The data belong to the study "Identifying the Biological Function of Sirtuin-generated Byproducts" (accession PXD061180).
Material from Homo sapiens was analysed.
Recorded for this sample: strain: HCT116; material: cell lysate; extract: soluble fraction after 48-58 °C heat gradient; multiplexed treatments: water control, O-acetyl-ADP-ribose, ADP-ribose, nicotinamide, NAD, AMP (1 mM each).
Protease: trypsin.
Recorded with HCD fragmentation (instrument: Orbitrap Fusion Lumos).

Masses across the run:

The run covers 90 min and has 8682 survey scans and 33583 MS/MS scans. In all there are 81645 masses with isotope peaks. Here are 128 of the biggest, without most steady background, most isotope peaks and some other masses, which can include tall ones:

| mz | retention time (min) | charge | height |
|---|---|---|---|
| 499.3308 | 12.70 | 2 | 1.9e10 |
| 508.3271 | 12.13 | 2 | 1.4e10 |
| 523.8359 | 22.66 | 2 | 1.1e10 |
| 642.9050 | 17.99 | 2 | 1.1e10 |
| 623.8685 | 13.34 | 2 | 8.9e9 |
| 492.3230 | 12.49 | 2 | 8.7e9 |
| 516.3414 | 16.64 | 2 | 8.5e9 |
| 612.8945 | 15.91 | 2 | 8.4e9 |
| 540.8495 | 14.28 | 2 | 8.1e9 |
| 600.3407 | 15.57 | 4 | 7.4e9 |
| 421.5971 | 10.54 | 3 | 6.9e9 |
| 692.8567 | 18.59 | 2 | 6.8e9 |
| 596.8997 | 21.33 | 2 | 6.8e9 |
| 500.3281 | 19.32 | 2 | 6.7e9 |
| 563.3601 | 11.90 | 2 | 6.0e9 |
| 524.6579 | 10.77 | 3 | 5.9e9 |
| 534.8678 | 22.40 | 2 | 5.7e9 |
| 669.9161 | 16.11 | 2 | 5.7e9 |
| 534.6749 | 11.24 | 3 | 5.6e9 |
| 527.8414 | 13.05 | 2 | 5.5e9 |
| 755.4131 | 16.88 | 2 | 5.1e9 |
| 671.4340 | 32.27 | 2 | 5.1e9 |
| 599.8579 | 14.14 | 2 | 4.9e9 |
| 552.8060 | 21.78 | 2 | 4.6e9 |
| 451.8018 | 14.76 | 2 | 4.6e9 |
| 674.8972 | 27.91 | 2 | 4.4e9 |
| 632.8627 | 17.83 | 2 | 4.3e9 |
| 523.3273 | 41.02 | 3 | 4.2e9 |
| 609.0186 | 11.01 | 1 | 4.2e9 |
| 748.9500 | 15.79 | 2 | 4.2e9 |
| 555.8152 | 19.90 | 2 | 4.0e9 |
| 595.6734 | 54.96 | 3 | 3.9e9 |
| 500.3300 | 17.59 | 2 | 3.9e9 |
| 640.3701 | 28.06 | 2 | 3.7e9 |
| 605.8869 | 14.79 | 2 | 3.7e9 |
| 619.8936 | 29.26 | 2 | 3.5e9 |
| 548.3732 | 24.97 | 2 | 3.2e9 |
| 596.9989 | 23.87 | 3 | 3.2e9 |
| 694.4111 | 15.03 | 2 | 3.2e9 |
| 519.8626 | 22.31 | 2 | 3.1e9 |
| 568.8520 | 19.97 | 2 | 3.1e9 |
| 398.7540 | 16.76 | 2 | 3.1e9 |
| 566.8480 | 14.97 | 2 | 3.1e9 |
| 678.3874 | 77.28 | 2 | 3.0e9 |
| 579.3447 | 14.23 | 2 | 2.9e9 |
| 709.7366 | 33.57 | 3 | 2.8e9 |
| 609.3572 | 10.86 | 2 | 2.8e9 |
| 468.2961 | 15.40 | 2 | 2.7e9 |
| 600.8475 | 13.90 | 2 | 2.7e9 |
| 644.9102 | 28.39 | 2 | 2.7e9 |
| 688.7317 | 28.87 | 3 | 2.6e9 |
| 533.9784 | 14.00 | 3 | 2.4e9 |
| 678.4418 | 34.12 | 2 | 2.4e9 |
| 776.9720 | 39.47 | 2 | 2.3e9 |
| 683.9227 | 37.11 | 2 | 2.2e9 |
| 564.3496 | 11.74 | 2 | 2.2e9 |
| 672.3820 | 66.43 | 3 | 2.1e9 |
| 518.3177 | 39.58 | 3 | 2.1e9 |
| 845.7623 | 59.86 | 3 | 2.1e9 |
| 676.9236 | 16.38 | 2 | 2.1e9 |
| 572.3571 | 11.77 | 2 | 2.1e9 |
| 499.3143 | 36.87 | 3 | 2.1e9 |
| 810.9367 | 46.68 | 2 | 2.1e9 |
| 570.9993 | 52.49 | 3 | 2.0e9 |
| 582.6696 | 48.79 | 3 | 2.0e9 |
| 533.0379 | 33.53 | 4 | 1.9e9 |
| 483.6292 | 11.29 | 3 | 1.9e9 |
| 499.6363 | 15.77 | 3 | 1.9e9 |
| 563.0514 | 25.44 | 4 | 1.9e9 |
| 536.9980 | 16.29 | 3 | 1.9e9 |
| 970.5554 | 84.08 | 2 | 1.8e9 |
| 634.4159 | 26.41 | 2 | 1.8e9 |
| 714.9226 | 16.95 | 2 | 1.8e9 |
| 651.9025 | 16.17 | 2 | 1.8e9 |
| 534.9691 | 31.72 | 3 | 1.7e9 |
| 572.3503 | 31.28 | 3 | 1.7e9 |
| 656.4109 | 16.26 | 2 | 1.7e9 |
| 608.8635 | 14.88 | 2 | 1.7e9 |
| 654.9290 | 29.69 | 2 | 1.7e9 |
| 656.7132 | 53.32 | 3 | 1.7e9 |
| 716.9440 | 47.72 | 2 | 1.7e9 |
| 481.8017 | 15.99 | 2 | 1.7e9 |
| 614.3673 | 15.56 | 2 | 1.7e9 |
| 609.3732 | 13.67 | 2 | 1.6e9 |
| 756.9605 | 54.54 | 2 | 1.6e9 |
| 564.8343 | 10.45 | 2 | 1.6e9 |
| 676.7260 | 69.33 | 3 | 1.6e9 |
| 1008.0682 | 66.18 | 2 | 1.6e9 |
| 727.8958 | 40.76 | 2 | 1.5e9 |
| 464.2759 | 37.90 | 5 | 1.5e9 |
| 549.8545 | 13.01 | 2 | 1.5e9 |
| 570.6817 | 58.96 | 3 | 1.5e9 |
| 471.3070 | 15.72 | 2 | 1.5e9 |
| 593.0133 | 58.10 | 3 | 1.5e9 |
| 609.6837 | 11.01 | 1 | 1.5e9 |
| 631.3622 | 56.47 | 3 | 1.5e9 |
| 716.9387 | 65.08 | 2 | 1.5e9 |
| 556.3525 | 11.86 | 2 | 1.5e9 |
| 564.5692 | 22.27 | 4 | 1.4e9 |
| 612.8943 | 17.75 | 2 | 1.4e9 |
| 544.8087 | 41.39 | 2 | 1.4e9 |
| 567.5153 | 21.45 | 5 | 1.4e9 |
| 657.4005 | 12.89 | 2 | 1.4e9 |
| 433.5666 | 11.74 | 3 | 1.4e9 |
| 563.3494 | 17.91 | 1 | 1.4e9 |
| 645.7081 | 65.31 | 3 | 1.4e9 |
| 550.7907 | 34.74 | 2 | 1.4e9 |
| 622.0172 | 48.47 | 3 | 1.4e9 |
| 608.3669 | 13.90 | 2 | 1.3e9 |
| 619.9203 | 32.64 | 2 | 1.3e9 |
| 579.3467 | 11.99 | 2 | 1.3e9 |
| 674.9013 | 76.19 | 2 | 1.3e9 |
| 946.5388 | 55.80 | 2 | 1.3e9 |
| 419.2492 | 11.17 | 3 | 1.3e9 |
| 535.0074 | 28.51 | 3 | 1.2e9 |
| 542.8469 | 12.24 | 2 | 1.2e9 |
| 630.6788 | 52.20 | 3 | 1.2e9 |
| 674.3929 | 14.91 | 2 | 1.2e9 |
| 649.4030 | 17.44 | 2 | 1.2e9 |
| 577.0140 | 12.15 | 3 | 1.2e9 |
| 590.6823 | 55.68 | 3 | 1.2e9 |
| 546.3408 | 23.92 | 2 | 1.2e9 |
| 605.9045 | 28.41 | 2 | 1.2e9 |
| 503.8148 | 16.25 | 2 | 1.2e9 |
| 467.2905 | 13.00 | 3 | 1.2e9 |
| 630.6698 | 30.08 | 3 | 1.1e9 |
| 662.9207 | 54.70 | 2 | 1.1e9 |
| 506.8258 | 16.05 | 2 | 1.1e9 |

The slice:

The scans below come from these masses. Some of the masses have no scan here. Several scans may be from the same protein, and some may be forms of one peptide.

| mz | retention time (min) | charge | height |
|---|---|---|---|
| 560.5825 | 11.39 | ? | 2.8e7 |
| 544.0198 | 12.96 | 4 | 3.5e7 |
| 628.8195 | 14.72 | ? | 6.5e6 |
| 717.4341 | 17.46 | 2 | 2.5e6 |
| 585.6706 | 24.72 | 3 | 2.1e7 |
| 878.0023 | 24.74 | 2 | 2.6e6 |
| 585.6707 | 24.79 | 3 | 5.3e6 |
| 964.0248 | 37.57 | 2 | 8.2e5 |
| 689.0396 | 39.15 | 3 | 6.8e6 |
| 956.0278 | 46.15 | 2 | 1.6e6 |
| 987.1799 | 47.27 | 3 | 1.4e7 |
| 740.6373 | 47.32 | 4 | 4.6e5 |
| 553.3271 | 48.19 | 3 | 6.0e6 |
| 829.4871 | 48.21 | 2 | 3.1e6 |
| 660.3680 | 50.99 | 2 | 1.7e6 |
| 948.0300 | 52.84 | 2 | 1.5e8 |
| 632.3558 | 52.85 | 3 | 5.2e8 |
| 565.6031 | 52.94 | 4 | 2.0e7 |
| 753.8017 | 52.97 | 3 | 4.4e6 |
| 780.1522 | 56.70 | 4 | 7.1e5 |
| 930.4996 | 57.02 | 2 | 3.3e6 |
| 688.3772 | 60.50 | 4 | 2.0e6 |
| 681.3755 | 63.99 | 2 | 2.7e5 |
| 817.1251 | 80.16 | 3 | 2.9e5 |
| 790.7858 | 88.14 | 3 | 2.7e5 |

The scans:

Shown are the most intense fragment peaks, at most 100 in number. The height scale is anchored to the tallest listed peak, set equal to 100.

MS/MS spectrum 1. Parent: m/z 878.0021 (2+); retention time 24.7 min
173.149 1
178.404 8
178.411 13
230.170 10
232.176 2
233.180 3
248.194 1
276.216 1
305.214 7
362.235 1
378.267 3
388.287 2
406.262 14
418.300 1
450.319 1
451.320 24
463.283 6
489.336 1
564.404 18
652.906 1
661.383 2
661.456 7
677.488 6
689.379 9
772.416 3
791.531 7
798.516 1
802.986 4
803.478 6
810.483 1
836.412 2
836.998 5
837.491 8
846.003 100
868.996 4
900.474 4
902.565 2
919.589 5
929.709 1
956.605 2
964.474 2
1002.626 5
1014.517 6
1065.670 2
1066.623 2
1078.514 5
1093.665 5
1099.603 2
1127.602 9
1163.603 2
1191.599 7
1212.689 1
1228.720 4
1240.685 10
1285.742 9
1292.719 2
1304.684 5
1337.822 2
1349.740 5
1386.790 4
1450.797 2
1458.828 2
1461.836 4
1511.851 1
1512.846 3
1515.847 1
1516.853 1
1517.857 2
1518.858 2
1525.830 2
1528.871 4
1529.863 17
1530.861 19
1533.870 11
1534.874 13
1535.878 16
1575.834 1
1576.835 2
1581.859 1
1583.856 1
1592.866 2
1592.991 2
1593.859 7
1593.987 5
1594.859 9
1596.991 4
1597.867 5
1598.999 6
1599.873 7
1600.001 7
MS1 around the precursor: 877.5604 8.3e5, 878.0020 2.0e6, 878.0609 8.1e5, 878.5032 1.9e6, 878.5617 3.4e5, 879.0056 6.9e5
Assignment: [+304.2071]-TGPEM[+15.9949]QNILK[+304.2071]
Reliability: 99%
From: Multiple inositol polyphosphate phosphatase 1 (MINPP1, Q9UNW1)
What each peak is:
451.320  y1
564.404  y2
677.488  y3
791.531  y4
919.589  y5
1066.623  y6
1292.719  y8
1349.740  y9
406.262  b1
463.283  b2
689.379  b4
836.412  b5
964.474  b6
1078.514  b7
1191.599  b8
1304.684  b9
902.565  y5-NH3
1002.626  y6-CH4SO
1228.720  y8-CH4SO
1285.742  y9-CH4SO
772.416  b5-CH4SO
900.474  b6-CH4SO
1014.517  b7-CH4SO
1127.602  b8-CH4SO
1240.685  b9-CH4SO
378.267  a1
661.383  a4
1163.603  a8
846.003  prec-CH4SO^2
868.996  prec-H2O^2
305.214  tag ion

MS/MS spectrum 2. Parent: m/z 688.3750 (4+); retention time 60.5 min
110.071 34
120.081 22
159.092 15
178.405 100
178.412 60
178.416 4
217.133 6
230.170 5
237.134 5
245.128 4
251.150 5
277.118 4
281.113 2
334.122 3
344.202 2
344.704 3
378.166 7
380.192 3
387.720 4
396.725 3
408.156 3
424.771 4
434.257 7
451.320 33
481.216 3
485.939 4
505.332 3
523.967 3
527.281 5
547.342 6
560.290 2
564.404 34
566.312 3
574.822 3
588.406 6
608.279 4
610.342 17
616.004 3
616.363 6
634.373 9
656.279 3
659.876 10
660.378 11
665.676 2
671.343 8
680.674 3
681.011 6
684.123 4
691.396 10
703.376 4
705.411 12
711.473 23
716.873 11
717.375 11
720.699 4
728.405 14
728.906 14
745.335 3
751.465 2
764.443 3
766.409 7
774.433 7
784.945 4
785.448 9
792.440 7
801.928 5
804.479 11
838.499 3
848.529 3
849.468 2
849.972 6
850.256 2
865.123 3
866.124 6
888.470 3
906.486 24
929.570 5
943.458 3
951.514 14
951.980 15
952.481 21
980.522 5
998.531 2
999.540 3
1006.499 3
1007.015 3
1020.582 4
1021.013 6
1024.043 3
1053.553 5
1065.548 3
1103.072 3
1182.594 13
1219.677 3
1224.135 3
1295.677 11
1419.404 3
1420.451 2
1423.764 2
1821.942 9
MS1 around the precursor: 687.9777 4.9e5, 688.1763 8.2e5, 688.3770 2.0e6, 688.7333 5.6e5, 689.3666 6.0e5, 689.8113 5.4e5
Assignment: [+304.2071]-ELSASNFELHVAQGDHFIK[+304.2071]
Reliability: 99%
From: Thioredoxin domain-containing protein 5 (TXNDC5, Q8NBS9)
What each peak is:
451.320  y1
564.404  y2
711.473  y3
848.529  y4
424.771  y4^2
1020.582  y6
574.822  y7^2
1219.677  y8
610.342  y8^2
659.876  y9^2
728.405  y10^2
485.939  y10^3
784.945  y11^2
849.468  y12^2
434.257  b1
547.342  b2
634.373  b3
705.411  b4
792.440  b5
906.486  b6
1053.553  b7
1182.594  b8
1295.677  b9
716.873  b10^2
766.409  b11^2
801.928  b12^2
951.980  b15^2
680.674  b16^3
566.312  y7-NH3^2
616.363  b3-H2O
774.433  b5-H2O
888.470  b6-H2O
943.458  b15-NH3^2
764.443  a5
684.123  prec-NH3^4
237.134  int. HV
251.150  int. LH
277.118  int. FE
380.192  int. ELH
110.071  H immonium
120.081  F immonium
660.378  y9^2 13C
681.011  b16^3 13C
717.375  b10^2 13C
728.906  y10^2 13C
952.481  b15^2 13C

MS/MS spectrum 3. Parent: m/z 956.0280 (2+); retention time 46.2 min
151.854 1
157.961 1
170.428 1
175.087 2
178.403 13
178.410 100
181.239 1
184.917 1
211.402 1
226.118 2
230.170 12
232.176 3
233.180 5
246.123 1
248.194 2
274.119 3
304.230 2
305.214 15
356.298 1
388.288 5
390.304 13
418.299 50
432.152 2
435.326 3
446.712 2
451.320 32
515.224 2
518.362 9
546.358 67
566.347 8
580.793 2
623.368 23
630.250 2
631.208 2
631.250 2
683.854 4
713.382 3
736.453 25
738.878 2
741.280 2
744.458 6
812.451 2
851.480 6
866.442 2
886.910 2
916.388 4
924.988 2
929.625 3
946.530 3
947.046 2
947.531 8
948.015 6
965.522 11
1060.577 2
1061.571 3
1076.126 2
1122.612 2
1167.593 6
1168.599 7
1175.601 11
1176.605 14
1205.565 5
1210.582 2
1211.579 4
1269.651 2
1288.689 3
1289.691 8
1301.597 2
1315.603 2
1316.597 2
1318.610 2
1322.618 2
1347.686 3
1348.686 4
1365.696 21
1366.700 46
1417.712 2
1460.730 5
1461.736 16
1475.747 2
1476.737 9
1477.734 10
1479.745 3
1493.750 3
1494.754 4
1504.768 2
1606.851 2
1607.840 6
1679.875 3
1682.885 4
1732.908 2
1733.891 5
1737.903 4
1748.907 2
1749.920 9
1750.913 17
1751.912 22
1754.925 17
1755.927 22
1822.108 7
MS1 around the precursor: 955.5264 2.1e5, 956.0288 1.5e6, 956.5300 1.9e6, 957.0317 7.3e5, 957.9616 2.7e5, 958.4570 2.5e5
Assignment: [+304.2071]-LQPTW[+15.9949]NDLGDK[+304.2071]
Reliability: 90%
From: Thioredoxin domain-containing protein 5 (TXNDC5, Q8NBS9)
What each peak is:
451.320  y1
566.347  y2
623.368  y3
736.453  y4
851.480  y5
965.522  y6
1167.593  y7
1365.696  y9
1493.750  y10
418.299  b1
546.358  b2
744.458  b4
946.530  b5
1060.577  b6
1175.601  b7
1288.689  b8
1460.730  b10
1347.686  y9-H2O
1475.747  y10-H2O
1476.737  y10-NH3
390.304  a1
518.362  a2
226.118  int. QP
432.152  int. W[+15.9949]ND
515.224  int. PTW[+15.9949]N
630.250  int. PTW[+15.9949]ND
305.214  tag ion
1168.599  y7 13C
1176.605  b7 13C
1477.734  y10-NH3 13C
1494.754  y10 13C

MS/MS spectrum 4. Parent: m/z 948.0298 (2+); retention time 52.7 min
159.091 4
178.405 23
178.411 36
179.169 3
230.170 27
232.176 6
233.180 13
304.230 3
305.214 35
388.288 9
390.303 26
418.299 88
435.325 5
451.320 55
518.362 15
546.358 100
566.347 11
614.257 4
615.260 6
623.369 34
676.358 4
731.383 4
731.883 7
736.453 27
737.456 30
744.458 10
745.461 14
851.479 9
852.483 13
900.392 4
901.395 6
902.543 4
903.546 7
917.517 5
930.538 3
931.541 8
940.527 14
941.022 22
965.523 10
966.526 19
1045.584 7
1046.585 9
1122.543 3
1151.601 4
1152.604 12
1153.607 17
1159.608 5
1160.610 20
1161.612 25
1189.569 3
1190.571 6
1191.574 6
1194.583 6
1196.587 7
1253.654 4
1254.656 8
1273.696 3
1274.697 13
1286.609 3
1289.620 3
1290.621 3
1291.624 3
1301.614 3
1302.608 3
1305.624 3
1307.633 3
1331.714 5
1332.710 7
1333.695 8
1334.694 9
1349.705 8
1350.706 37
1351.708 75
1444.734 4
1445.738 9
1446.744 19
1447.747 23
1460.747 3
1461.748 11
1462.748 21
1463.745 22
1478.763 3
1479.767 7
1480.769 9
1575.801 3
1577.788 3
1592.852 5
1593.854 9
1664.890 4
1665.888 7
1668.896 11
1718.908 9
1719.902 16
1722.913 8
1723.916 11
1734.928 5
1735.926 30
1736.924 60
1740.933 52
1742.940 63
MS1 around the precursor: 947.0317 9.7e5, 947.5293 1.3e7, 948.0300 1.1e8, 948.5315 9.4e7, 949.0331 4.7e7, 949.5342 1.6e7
Against scan 3, the neutral mass is about 16.00 Da lighter. Recurring here: that scan's b2, b4, y1, y2, y3, y4, y5 and y6. Moved by the same mass: that scan's b5 to 930.538, b7 to 1159.608, b10 to 1444.734, y7 to 1151.601, y9 to 1349.705.
Assignment: [+304.2071]-LQPTWNDLGDK[+304.2071]
Reliability: 99%
From: Thioredoxin domain-containing protein 5 (TXNDC5, Q8NBS9)
What each peak is:
451.320  y1
566.347  y2
623.369  y3
736.453  y4
851.479  y5
965.523  y6
1151.601  y7
1349.705  y9
418.299  b1
546.358  b2
744.458  b4
930.538  b5
1159.608  b7
1444.734  b10
1460.747  y10-NH3
390.303  a1
518.362  a2
902.543  a5
614.257  int. PTWND
159.091  W immonium
305.214  tag ion

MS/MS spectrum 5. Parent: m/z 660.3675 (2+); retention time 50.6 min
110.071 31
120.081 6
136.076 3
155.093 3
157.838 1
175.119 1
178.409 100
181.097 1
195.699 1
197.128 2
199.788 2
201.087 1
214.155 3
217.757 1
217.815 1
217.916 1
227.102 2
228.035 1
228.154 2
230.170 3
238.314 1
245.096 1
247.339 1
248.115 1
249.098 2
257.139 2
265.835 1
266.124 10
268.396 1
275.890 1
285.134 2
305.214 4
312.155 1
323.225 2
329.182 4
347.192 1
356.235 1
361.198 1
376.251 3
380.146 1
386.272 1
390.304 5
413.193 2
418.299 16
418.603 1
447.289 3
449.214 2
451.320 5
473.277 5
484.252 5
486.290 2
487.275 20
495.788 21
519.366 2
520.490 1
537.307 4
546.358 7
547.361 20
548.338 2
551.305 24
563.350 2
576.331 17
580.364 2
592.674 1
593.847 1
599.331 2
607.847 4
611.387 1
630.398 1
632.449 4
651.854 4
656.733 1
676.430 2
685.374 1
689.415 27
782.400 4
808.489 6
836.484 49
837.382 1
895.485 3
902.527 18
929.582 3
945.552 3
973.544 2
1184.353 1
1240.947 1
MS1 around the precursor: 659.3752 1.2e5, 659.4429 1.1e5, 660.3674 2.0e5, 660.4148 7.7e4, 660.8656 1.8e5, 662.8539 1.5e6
Assignment: [+304.2071]-AAELFHQLS
Reliability: 99%
From: DnaJ homolog subfamily C member 17 (DNAJC17, Q9NVM6)
What each peak is:
347.192  y3
484.252  y4
376.251  b1
447.289  b2
576.331  b3
689.415  b4
836.484  b5
973.544  b6
487.275  b6^2
551.305  b7^2
607.847  b8^2
329.182  y3-H2O
599.331  b8-NH3^2
548.338  a3
808.489  a5
945.552  a6
651.854  prec-NH3^2
413.193  int. FHQ
110.071  H immonium
120.081  F immonium
305.214  tag ion

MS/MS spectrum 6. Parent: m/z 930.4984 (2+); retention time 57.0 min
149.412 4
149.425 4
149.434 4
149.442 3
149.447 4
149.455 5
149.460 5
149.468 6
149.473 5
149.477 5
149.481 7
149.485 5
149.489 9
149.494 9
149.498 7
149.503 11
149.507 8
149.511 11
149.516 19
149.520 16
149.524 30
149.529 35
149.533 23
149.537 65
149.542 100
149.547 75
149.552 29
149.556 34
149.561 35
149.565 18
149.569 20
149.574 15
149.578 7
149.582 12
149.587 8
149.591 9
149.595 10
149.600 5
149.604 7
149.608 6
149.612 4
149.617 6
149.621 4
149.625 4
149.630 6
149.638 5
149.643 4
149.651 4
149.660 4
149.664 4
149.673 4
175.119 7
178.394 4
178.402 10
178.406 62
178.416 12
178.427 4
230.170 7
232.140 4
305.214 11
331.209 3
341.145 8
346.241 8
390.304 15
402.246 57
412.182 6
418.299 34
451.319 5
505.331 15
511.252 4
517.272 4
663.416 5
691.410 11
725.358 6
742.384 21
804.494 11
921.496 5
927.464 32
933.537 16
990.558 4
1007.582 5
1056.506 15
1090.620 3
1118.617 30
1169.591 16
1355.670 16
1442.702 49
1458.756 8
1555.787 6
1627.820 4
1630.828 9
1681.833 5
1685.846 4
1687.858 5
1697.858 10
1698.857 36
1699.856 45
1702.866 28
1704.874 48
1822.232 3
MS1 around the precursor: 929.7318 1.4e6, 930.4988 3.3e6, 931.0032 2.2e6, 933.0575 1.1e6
Assignment: [+304.2071]-ISWLEGQPQDAVGR
Reliability: 99%
From: DnaJ homolog subfamily C member 17 (DNAJC17, Q9NVM6)
What each peak is:
175.119  y1
232.140  y2
331.209  y3
402.246  y4
517.272  y5
742.384  y7
927.464  y9
1056.506  y10
1169.591  y11
1355.670  y12
1442.702  y13
418.299  b1
505.331  b2
691.410  b3
804.494  b4
933.537  b5
990.558  b6
1118.617  b7
1458.756  b10
725.358  y7-NH3
390.304  a1
663.416  a3
1090.620  a7
921.496  prec-H2O^2
341.145  int. PQD
412.182  int. EGQP
511.252  int. PQDAV
305.214  tag ion

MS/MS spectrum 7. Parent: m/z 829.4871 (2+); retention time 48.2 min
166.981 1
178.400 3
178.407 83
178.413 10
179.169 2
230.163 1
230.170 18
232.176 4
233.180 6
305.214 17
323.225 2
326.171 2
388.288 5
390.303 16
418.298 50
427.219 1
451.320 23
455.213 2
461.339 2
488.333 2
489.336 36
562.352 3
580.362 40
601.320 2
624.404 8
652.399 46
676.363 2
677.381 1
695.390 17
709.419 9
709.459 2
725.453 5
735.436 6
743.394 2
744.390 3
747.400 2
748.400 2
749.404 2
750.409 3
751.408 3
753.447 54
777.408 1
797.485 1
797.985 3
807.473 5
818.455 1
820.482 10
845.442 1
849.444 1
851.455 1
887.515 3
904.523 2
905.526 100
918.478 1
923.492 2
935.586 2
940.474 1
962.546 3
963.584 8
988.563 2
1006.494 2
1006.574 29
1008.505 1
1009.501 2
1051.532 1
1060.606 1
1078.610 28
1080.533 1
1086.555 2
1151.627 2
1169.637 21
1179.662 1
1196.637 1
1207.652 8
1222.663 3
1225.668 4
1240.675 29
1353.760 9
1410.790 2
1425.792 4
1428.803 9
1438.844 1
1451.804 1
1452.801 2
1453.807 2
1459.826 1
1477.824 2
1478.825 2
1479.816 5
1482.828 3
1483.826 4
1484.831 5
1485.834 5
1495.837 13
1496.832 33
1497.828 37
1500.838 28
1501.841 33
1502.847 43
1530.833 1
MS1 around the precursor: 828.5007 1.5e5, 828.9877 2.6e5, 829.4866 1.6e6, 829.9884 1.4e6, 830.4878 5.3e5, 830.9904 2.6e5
Assignment: [+304.2071]-LAYTPLDEK[+304.2071]
Reliability: 99%
From: Mortality factor 4-like protein 1 (MORF4L1, Q9UBU8) (or a close relative)
What each peak is:
451.320  y1
580.362  y2
695.390  y3
905.526  y5
1006.574  y6
1169.637  y7
1240.675  y8
418.298  b1
489.336  b2
652.399  b3
753.447  b4
963.584  b6
1078.610  b7
1207.652  b8
562.352  y2-H2O
677.381  y3-H2O
887.515  y5-H2O
988.563  y6-H2O
1151.627  y7-H2O
1222.663  y8-H2O
735.436  b4-H2O
1060.606  b7-H2O
390.303  a1
461.339  a2
624.404  a3
725.453  a4
935.586  a6
1179.662  a8
820.482  prec-H2O^2
326.171  int. PLD
427.219  int. TPLD
455.213  int. PLDE
305.214  tag ion

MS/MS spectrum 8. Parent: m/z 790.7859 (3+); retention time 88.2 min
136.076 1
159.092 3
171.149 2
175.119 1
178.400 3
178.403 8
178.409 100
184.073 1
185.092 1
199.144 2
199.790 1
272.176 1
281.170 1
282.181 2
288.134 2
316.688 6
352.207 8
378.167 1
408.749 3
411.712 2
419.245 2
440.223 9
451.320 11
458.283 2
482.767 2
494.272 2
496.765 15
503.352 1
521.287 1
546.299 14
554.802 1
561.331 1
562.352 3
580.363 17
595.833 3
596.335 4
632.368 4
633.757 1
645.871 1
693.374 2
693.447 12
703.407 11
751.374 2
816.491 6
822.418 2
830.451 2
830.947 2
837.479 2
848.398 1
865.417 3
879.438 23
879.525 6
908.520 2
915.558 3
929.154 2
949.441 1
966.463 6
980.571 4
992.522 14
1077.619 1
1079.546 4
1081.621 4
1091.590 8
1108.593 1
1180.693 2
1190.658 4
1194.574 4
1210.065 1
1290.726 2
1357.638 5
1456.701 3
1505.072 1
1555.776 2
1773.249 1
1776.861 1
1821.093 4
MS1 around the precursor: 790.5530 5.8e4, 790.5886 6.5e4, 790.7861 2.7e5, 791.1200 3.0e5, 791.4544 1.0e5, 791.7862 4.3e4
Assignment: [+304.2071]-SETAEGIVVVTTWIEK[+304.2071]
Reliability: 99%
From: RNA N(6)-adenosine-methyltransferase METTL16 (METTL16, Q86W50)
What each peak is:
451.320  y1
580.363  y2
693.447  y3
879.525  y4
980.571  y5
1081.621  y6
1180.693  y7
521.287  b2
693.374  b4
822.418  b5
879.438  b6
992.522  b7
1091.590  b8
1190.658  b9
562.352  y2-H2O
159.092  W immonium

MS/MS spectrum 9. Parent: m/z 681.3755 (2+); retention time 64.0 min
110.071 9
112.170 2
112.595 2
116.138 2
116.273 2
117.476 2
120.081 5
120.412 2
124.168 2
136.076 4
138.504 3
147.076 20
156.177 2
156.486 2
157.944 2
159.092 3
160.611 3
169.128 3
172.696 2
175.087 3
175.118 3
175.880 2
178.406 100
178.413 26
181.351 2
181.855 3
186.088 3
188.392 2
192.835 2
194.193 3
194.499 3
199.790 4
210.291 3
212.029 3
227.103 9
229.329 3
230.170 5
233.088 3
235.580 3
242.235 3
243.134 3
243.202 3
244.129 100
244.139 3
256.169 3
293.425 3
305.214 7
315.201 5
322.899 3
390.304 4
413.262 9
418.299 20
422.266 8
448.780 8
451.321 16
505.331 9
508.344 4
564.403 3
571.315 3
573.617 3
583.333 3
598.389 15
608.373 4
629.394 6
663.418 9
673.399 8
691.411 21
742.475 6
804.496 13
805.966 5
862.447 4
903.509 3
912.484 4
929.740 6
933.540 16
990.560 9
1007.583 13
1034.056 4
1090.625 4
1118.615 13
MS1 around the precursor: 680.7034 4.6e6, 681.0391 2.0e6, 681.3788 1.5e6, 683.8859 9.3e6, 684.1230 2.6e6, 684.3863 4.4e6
Against scan 6, the neutral mass is about 498.25 Da lighter. Recurring here: that scan's b1, b2, b3, b4, b5, b6 and b7.
Assignment: [+304.2071]-ISWLEGQPQ
Reliability: 99%
From: DnaJ homolog subfamily C member 17 (DNAJC17, Q9NVM6)
What each peak is:
147.076  y1
244.129  y2
418.299  b1
505.331  b2
691.411  b3
804.496  b4
933.540  b5
990.560  b6
1118.615  b7
227.103  y2-NH3
673.399  b3-H2O
390.304  a1
663.418  a3
1090.625  a7
159.092  W immonium
305.214  tag ion

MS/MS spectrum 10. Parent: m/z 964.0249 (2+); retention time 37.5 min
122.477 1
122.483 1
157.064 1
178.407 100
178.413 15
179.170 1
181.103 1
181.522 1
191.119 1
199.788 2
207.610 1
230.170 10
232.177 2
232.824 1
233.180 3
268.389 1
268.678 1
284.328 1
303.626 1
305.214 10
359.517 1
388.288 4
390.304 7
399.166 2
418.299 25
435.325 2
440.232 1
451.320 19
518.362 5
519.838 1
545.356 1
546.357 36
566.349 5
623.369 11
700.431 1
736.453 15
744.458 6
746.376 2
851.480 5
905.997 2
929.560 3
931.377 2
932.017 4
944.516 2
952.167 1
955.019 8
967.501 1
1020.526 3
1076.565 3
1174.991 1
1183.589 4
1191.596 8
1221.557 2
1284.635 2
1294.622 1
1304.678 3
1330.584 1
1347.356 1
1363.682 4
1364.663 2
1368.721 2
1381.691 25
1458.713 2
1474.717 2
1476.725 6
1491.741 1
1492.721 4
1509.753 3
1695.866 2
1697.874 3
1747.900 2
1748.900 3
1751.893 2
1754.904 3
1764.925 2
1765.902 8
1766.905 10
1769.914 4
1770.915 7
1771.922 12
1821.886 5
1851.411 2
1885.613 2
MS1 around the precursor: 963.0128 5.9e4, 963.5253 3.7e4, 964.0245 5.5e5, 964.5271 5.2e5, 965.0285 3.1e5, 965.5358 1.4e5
Compared with scan 4, this peptide measures about 31.99 Da heavier. Recurring here: that scan's b1, b2, b4, y1, y2, y3, y4 and y5. Moved by the same mass: that scan's b7 to 1191.596, b10 to 1476.725, y7 to 1183.589, y9 to 1381.691.
Assignment: [+304.2071]-LQPTW[+31.9898]NDLGDK[+304.2071]
Reliability: 90%
From: Thioredoxin domain-containing protein 5 (TXNDC5, Q8NBS9)
What each peak is:
451.320  y1
566.349  y2
623.369  y3
736.453  y4
851.480  y5
1183.589  y7
1284.635  y8
1381.691  y9
1509.753  y10
418.299  b1
546.357  b2
744.458  b4
1076.565  b6
1191.596  b7
1304.678  b8
1476.725  b10
1363.682  y9-H2O
1364.663  y9-NH3
1491.741  y10-H2O
1492.721  y10-NH3
746.376  y10-H2O^2
944.516  b5-H2O
1458.713  b10-H2O
390.304  a1
518.362  a2
955.019  prec-H2O^2
305.214  tag ion

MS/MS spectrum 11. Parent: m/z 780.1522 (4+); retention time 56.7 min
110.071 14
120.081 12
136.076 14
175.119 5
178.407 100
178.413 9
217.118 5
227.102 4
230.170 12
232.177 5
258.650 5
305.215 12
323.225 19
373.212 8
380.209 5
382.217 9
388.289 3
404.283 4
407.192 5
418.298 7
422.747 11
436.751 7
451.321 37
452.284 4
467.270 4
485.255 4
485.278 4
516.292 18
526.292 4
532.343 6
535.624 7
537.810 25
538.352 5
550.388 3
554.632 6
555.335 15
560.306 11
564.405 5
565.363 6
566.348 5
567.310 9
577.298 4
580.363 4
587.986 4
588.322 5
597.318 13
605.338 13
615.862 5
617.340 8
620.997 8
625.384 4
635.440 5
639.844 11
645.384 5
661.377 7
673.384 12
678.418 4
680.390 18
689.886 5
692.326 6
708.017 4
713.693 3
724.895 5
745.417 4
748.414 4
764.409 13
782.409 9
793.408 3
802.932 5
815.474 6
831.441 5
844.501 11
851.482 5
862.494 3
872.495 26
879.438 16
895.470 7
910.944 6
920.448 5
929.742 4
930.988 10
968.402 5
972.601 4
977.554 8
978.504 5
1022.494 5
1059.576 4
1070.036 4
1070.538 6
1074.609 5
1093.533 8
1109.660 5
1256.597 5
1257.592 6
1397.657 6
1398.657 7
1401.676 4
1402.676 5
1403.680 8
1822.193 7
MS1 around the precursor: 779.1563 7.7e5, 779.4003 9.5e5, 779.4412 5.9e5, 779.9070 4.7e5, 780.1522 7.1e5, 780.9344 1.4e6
Assignment: [+304.2071]-YHPGLPPPDVADM[+15.9949]EFGPPTVNDK[+304.2071]
Reliability: 99%
From: Multiple inositol polyphosphate phosphatase 1 (MINPP1, Q9UNW1)
What each peak is:
451.321  y1
566.348  y2
680.390  y3
977.554  y6
1074.609  y7
537.810  y7^2
605.338  b2
380.209  b4^2
872.495  b5
436.751  b5^2
485.278  b6^2
639.844  b9^2
724.895  b11^2
782.409  b12^2
920.448  b14^2
1022.494  b16^2
862.494  y5-H2O
844.501  a5
407.192  int. PPPD
577.298  int. PPPDVA
110.071  H immonium
120.081  F immonium
136.076  Y immonium
305.215  tag ion

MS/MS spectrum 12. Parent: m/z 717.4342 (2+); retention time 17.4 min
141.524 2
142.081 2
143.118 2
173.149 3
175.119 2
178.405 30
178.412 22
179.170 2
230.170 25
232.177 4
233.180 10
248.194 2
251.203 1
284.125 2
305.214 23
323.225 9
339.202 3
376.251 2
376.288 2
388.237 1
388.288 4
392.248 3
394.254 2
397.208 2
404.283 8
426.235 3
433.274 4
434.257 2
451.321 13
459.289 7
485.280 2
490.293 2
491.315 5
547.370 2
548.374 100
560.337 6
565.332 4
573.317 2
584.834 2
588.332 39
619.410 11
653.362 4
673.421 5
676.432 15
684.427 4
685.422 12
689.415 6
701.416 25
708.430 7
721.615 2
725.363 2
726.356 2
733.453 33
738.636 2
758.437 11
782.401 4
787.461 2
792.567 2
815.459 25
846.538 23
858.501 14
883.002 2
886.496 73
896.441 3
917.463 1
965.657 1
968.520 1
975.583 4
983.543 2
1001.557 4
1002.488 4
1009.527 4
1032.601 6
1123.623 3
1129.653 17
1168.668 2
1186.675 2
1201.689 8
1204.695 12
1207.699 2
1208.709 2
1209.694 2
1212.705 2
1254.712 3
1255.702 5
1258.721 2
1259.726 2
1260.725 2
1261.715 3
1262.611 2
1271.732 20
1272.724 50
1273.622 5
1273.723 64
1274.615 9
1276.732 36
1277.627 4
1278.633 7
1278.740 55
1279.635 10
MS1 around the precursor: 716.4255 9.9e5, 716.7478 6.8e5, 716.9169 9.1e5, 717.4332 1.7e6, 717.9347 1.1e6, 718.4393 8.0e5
Assignment: [+304.2071]-PGELGGAPK[+304.2071]
Reliability: 99%
From: Insulin receptor substrate 1 (IRS1, P35568)
What each peak is:
451.321  y1
548.374  y2
619.410  y3
676.432  y4
733.453  y5
846.538  y6
975.583  y7
1032.601  y8
459.289  b2
588.332  b3
701.416  b4
758.437  b5
815.459  b6
886.496  b7
983.543  b8
560.337  a3
673.421  a4
787.461  a6
858.501  a7
708.430  prec-H2O^2
305.214  tag ion

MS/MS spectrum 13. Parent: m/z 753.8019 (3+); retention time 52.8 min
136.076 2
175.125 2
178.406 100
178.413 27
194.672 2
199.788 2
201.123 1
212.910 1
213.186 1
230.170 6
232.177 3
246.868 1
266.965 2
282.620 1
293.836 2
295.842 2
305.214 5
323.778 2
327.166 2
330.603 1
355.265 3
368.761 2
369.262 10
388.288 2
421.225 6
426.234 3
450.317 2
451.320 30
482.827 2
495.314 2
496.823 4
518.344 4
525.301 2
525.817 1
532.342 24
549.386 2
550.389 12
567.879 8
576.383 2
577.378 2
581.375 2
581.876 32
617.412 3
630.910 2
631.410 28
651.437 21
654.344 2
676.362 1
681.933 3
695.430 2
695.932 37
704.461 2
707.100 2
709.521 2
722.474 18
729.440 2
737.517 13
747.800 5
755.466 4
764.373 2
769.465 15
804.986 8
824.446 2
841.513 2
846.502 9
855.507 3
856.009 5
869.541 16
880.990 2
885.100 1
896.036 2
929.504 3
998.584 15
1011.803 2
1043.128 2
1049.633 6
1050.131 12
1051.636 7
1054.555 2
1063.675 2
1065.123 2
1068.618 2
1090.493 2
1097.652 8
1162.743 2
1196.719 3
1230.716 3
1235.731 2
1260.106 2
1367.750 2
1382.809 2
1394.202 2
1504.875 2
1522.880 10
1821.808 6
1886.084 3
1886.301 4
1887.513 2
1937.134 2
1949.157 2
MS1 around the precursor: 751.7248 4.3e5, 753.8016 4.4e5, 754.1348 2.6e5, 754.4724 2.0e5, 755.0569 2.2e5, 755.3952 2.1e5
Assignment: [+304.2071]-K[+304.2071]PGTAVVEFATVK[+304.2071]
Reliability: 99%
From: DnaJ homolog subfamily C member 17 (DNAJC17, Q9NVM6)
What each peak is:
451.320  y1
550.389  y2
651.437  y3
722.474  y4
869.541  y5
998.584  y6
1097.652  y7
1196.719  y8
1522.880  y12
737.517  b1
369.262  b1^2
496.823  b4^2
1063.675  b5
532.342  b5^2
1162.743  b6
581.876  b6^2
631.410  b7^2
695.932  b8^2
769.465  b9^2
804.986  b10^2
855.507  b11^2
704.461  y4-H2O
1504.875  y12-H2O
846.502  b11-H2O^2
896.036  b12-H2O^2
709.521  a1
747.800  prec-H2O^3
201.123  int. TV
327.166  int. PGTA
426.234  int. PGTAV
525.301  int. PGTAVV
305.214  tag ion
856.009  b11^2 13C

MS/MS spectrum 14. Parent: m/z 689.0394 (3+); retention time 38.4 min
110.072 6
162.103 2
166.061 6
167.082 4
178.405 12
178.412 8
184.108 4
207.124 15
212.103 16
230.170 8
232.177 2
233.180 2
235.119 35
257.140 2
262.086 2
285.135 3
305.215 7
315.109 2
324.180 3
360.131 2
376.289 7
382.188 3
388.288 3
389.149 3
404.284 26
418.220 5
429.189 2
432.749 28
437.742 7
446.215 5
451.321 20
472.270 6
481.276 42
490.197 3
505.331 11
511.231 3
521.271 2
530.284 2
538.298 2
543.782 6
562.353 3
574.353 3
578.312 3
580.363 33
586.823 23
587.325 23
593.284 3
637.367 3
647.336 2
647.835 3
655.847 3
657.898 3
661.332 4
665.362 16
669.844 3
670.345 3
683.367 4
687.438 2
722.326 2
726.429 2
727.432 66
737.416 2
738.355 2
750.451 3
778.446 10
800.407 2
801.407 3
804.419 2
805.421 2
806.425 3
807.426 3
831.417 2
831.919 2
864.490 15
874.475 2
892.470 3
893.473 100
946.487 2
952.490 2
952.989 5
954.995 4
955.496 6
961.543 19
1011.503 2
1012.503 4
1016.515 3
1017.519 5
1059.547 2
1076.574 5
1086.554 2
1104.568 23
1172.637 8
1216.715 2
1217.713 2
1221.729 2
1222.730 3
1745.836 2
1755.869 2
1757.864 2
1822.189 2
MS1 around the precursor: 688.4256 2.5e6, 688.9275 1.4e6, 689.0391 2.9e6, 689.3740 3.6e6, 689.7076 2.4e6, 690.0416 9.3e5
Assignment: [+304.2071]-VTC[+57.0215]LDPNPHFEK[+304.2071]
Reliability: 99%
From: Thiol S-methyltransferase TMT1B (TMT1B, Q6UX53)
What each peak is:
451.321  y1
580.363  y2
727.432  y3
864.490  y4
432.749  y4^2
961.543  y5
481.276  y5^2
538.298  y6^2
1172.637  y7
586.823  y7^2
831.417  y11^2
404.284  b1
505.331  b2
665.362  b3
778.446  b4
893.473  b5
1104.568  b7
669.844  b9^2
562.353  y2-H2O
472.270  y5-H2O^2
578.312  y7-NH3^2
1086.554  b7-H2O
661.332  b9-NH3^2
376.289  a1
637.367  a3
750.451  a4
1076.574  a7
683.367  prec-NH3^3
184.108  int. PN-CO
207.124  int. PH-CO
212.103  int. PN
235.119  int. PH
257.140  int. HF-CO
262.086  int. TC[+57.0215]
285.135  int. HF
382.188  int. PHF
389.149  int. C[+57.0215]LD
446.215  int. PNPH
490.197  int. TC[+57.0215]LD
511.231  int. PHFE
593.284  int. PNPHF
722.326  int. PNPHFE
110.072  H immonium
305.215  tag ion
587.325  y7^2 13C
670.345  b9^2 13C
831.919  y11^2 13C

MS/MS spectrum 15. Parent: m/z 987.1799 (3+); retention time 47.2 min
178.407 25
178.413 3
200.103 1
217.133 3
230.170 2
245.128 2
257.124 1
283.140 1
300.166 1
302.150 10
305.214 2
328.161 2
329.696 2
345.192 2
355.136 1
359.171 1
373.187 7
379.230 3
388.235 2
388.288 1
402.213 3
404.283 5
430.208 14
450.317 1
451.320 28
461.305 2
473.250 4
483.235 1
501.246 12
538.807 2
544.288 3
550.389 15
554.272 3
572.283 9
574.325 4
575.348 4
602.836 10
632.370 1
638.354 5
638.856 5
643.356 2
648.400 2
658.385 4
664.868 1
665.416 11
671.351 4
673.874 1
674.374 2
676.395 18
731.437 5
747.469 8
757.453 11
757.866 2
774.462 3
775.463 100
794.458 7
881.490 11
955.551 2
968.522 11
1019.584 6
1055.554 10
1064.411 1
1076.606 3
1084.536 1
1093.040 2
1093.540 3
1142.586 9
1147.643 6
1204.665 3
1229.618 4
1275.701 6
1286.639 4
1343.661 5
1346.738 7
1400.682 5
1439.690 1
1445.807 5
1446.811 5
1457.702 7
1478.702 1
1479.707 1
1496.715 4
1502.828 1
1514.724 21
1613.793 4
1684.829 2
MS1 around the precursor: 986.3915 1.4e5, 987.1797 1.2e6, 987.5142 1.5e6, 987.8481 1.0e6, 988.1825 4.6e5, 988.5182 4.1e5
Assignment: [+304.2071]-VGNTVPFGAGAAVGGGGGSSSSSEDVK[+304.2071]
Reliability: 99%
From: Insulin receptor substrate 1 (IRS1, P35568)
What each peak is:
451.320  y1
550.389  y2
665.416  y3
794.458  y4
881.490  y5
968.522  y6
1055.554  y7
1142.586  y8
1229.618  y9
1286.639  y10
1343.661  y11
1400.682  y12
1457.702  y13
1514.724  y14
757.866  y14^2
1613.793  y15
1684.829  y16
1093.040  y22^2
404.283  b1
461.305  b2
575.348  b3
676.395  b4
775.463  b5
1019.584  b7
1076.606  b8
1147.643  b9
1204.665  b10
1275.701  b11
1346.738  b12
1445.807  b13
1502.828  b14
1439.690  y13-H2O
1496.715  y14-H2O
658.385  b4-H2O
757.453  b5-H2O
648.400  a4
747.469  a5
200.103  int. AGA
217.133  int. PF-CO
245.128  int. PF
257.124  int. GAGA
302.150  int. PFG
373.187  int. PFGA
430.208  int. PFGAG
501.246  int. PFGAGA
305.214  tag ion
1093.540  y22^2 13C
1446.811  b13 13C

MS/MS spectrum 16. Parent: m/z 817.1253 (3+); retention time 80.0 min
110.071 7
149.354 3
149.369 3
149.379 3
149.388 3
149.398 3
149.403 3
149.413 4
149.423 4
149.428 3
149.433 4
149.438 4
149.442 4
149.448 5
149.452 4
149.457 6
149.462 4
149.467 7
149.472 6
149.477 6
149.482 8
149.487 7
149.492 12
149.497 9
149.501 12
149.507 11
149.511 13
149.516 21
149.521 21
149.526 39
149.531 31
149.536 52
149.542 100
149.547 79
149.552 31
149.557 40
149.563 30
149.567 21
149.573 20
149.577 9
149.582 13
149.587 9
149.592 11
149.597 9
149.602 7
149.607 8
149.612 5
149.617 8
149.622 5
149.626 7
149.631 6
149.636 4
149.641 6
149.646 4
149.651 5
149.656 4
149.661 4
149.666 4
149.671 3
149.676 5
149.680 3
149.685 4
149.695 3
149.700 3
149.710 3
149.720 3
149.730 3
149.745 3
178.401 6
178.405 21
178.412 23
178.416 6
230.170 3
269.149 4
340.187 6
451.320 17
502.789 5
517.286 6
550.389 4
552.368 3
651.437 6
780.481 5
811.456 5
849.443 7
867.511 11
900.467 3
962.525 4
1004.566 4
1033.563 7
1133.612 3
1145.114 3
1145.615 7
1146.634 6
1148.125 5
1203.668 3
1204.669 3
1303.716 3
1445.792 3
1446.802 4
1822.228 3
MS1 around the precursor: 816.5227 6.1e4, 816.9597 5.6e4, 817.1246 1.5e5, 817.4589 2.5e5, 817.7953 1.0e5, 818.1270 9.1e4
Assignment: [+304.2071]-TWEQLALGLEHSETVK[+304.2071]
Reliability: 90%
From: Thioredoxin domain-containing protein 5 (TXNDC5, Q8NBS9)
What each peak is:
451.320  y1
550.389  y2
651.437  y3
780.481  y4
867.511  y5
1004.566  y6
502.789  y6^2
1133.612  y7
1303.716  y9
849.443  b4
962.525  b5
1033.563  b6
1203.668  b8
1445.792  b10
811.456  prec-NH3^3
110.071  H immonium
1204.669  b8 13C
1446.802  b10 13C

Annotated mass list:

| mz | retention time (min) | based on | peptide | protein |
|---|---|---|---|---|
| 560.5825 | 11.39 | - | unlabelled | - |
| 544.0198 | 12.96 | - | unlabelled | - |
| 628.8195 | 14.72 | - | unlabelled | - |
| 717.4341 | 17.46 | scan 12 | [+304.2071]-PGELGGAPK[+304.2071] | IRS1 |
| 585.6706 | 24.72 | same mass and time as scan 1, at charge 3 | [+304.2071]-TGPEM[+15.9949]QNILK[+304.2071] | MINPP1 |
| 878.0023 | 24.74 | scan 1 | [+304.2071]-TGPEM[+15.9949]QNILK[+304.2071] | MINPP1 |
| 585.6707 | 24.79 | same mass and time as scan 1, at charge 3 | [+304.2071]-TGPEM[+15.9949]QNILK[+304.2071] | MINPP1 |
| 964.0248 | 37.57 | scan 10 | [+304.2071]-LQPTW[+31.9898]NDLGDK[+304.2071] | TXNDC5 |
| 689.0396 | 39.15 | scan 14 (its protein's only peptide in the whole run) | [+304.2071]-VTC[+57.0215]LDPNPHFEK[+304.2071] | TMT1B (rests on one peptide) |
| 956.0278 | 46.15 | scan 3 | [+304.2071]-LQPTW[+15.9949]NDLGDK[+304.2071] | TXNDC5 |
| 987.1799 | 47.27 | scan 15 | [+304.2071]-VGNTVPFGAGAAVGGGGGSSSSSEDVK[+304.2071] | IRS1 |
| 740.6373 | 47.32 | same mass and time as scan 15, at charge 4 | [+304.2071]-VGNTVPFGAGAAVGGGGGSSSSSEDVK[+304.2071] | IRS1 |
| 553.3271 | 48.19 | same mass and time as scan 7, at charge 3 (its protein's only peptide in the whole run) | [+304.2071]-LAYTPLDEK[+304.2071] | MORF4L1 (or a close relative) (rests on one peptide) |
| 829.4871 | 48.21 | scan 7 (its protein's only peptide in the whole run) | [+304.2071]-LAYTPLDEK[+304.2071] | MORF4L1 (or a close relative) (rests on one peptide) |
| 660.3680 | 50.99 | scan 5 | [+304.2071]-AAELFHQLS | DNAJC17 |
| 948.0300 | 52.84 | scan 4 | [+304.2071]-LQPTWNDLGDK[+304.2071] | TXNDC5 |
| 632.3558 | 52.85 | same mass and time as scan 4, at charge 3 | [+304.2071]-LQPTWNDLGDK[+304.2071] | TXNDC5 |
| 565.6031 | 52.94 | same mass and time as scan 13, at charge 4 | [+304.2071]-K[+304.2071]PGTAVVEFATVK[+304.2071] | DNAJC17 |
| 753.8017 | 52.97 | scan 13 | [+304.2071]-K[+304.2071]PGTAVVEFATVK[+304.2071] | DNAJC17 |
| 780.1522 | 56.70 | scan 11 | [+304.2071]-YHPGLPPPDVADM[+15.9949]EFGPPTVNDK[+304.2071] | MINPP1 |
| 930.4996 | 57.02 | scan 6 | [+304.2071]-ISWLEGQPQDAVGR | DNAJC17 |
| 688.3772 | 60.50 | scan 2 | [+304.2071]-ELSASNFELHVAQGDHFIK[+304.2071] | TXNDC5 |
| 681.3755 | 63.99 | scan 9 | [+304.2071]-ISWLEGQPQ | DNAJC17 |
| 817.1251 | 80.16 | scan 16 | [+304.2071]-TWEQLALGLEHSETVK[+304.2071] | TXNDC5 |
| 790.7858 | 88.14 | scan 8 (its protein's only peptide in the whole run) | [+304.2071]-SETAEGIVVVTTWIEK[+304.2071] | METTL16 (rests on one peptide) |

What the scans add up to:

- Scans 1 and 11: 2 peptides of Multiple inositol polyphosphate phosphatase 1 (MINPP1, Q9UNW1). These scans cover residues 202-224 and 254-263 of its 487 residues.
- Scans 2, 3, 4, 10 and 16: 3 peptides of Thioredoxin domain-containing protein 5 (TXNDC5, Q8NBS9). These scans cover residues 95-105, 193-211 and 226-241 of its 432 residues.
- Scans 5, 6, 9 and 13: 4 peptides of DnaJ homolog subfamily C member 17 (DNAJC17, Q9NVM6). These scans cover residues 49-57, 213-225 and 244-257 of its 304 residues.
- Scans 12 and 15: 2 peptides of Insulin receptor substrate 1 (IRS1, P35568). These scans cover residues 1113-1139 and 1153-1161 of its 1242 residues.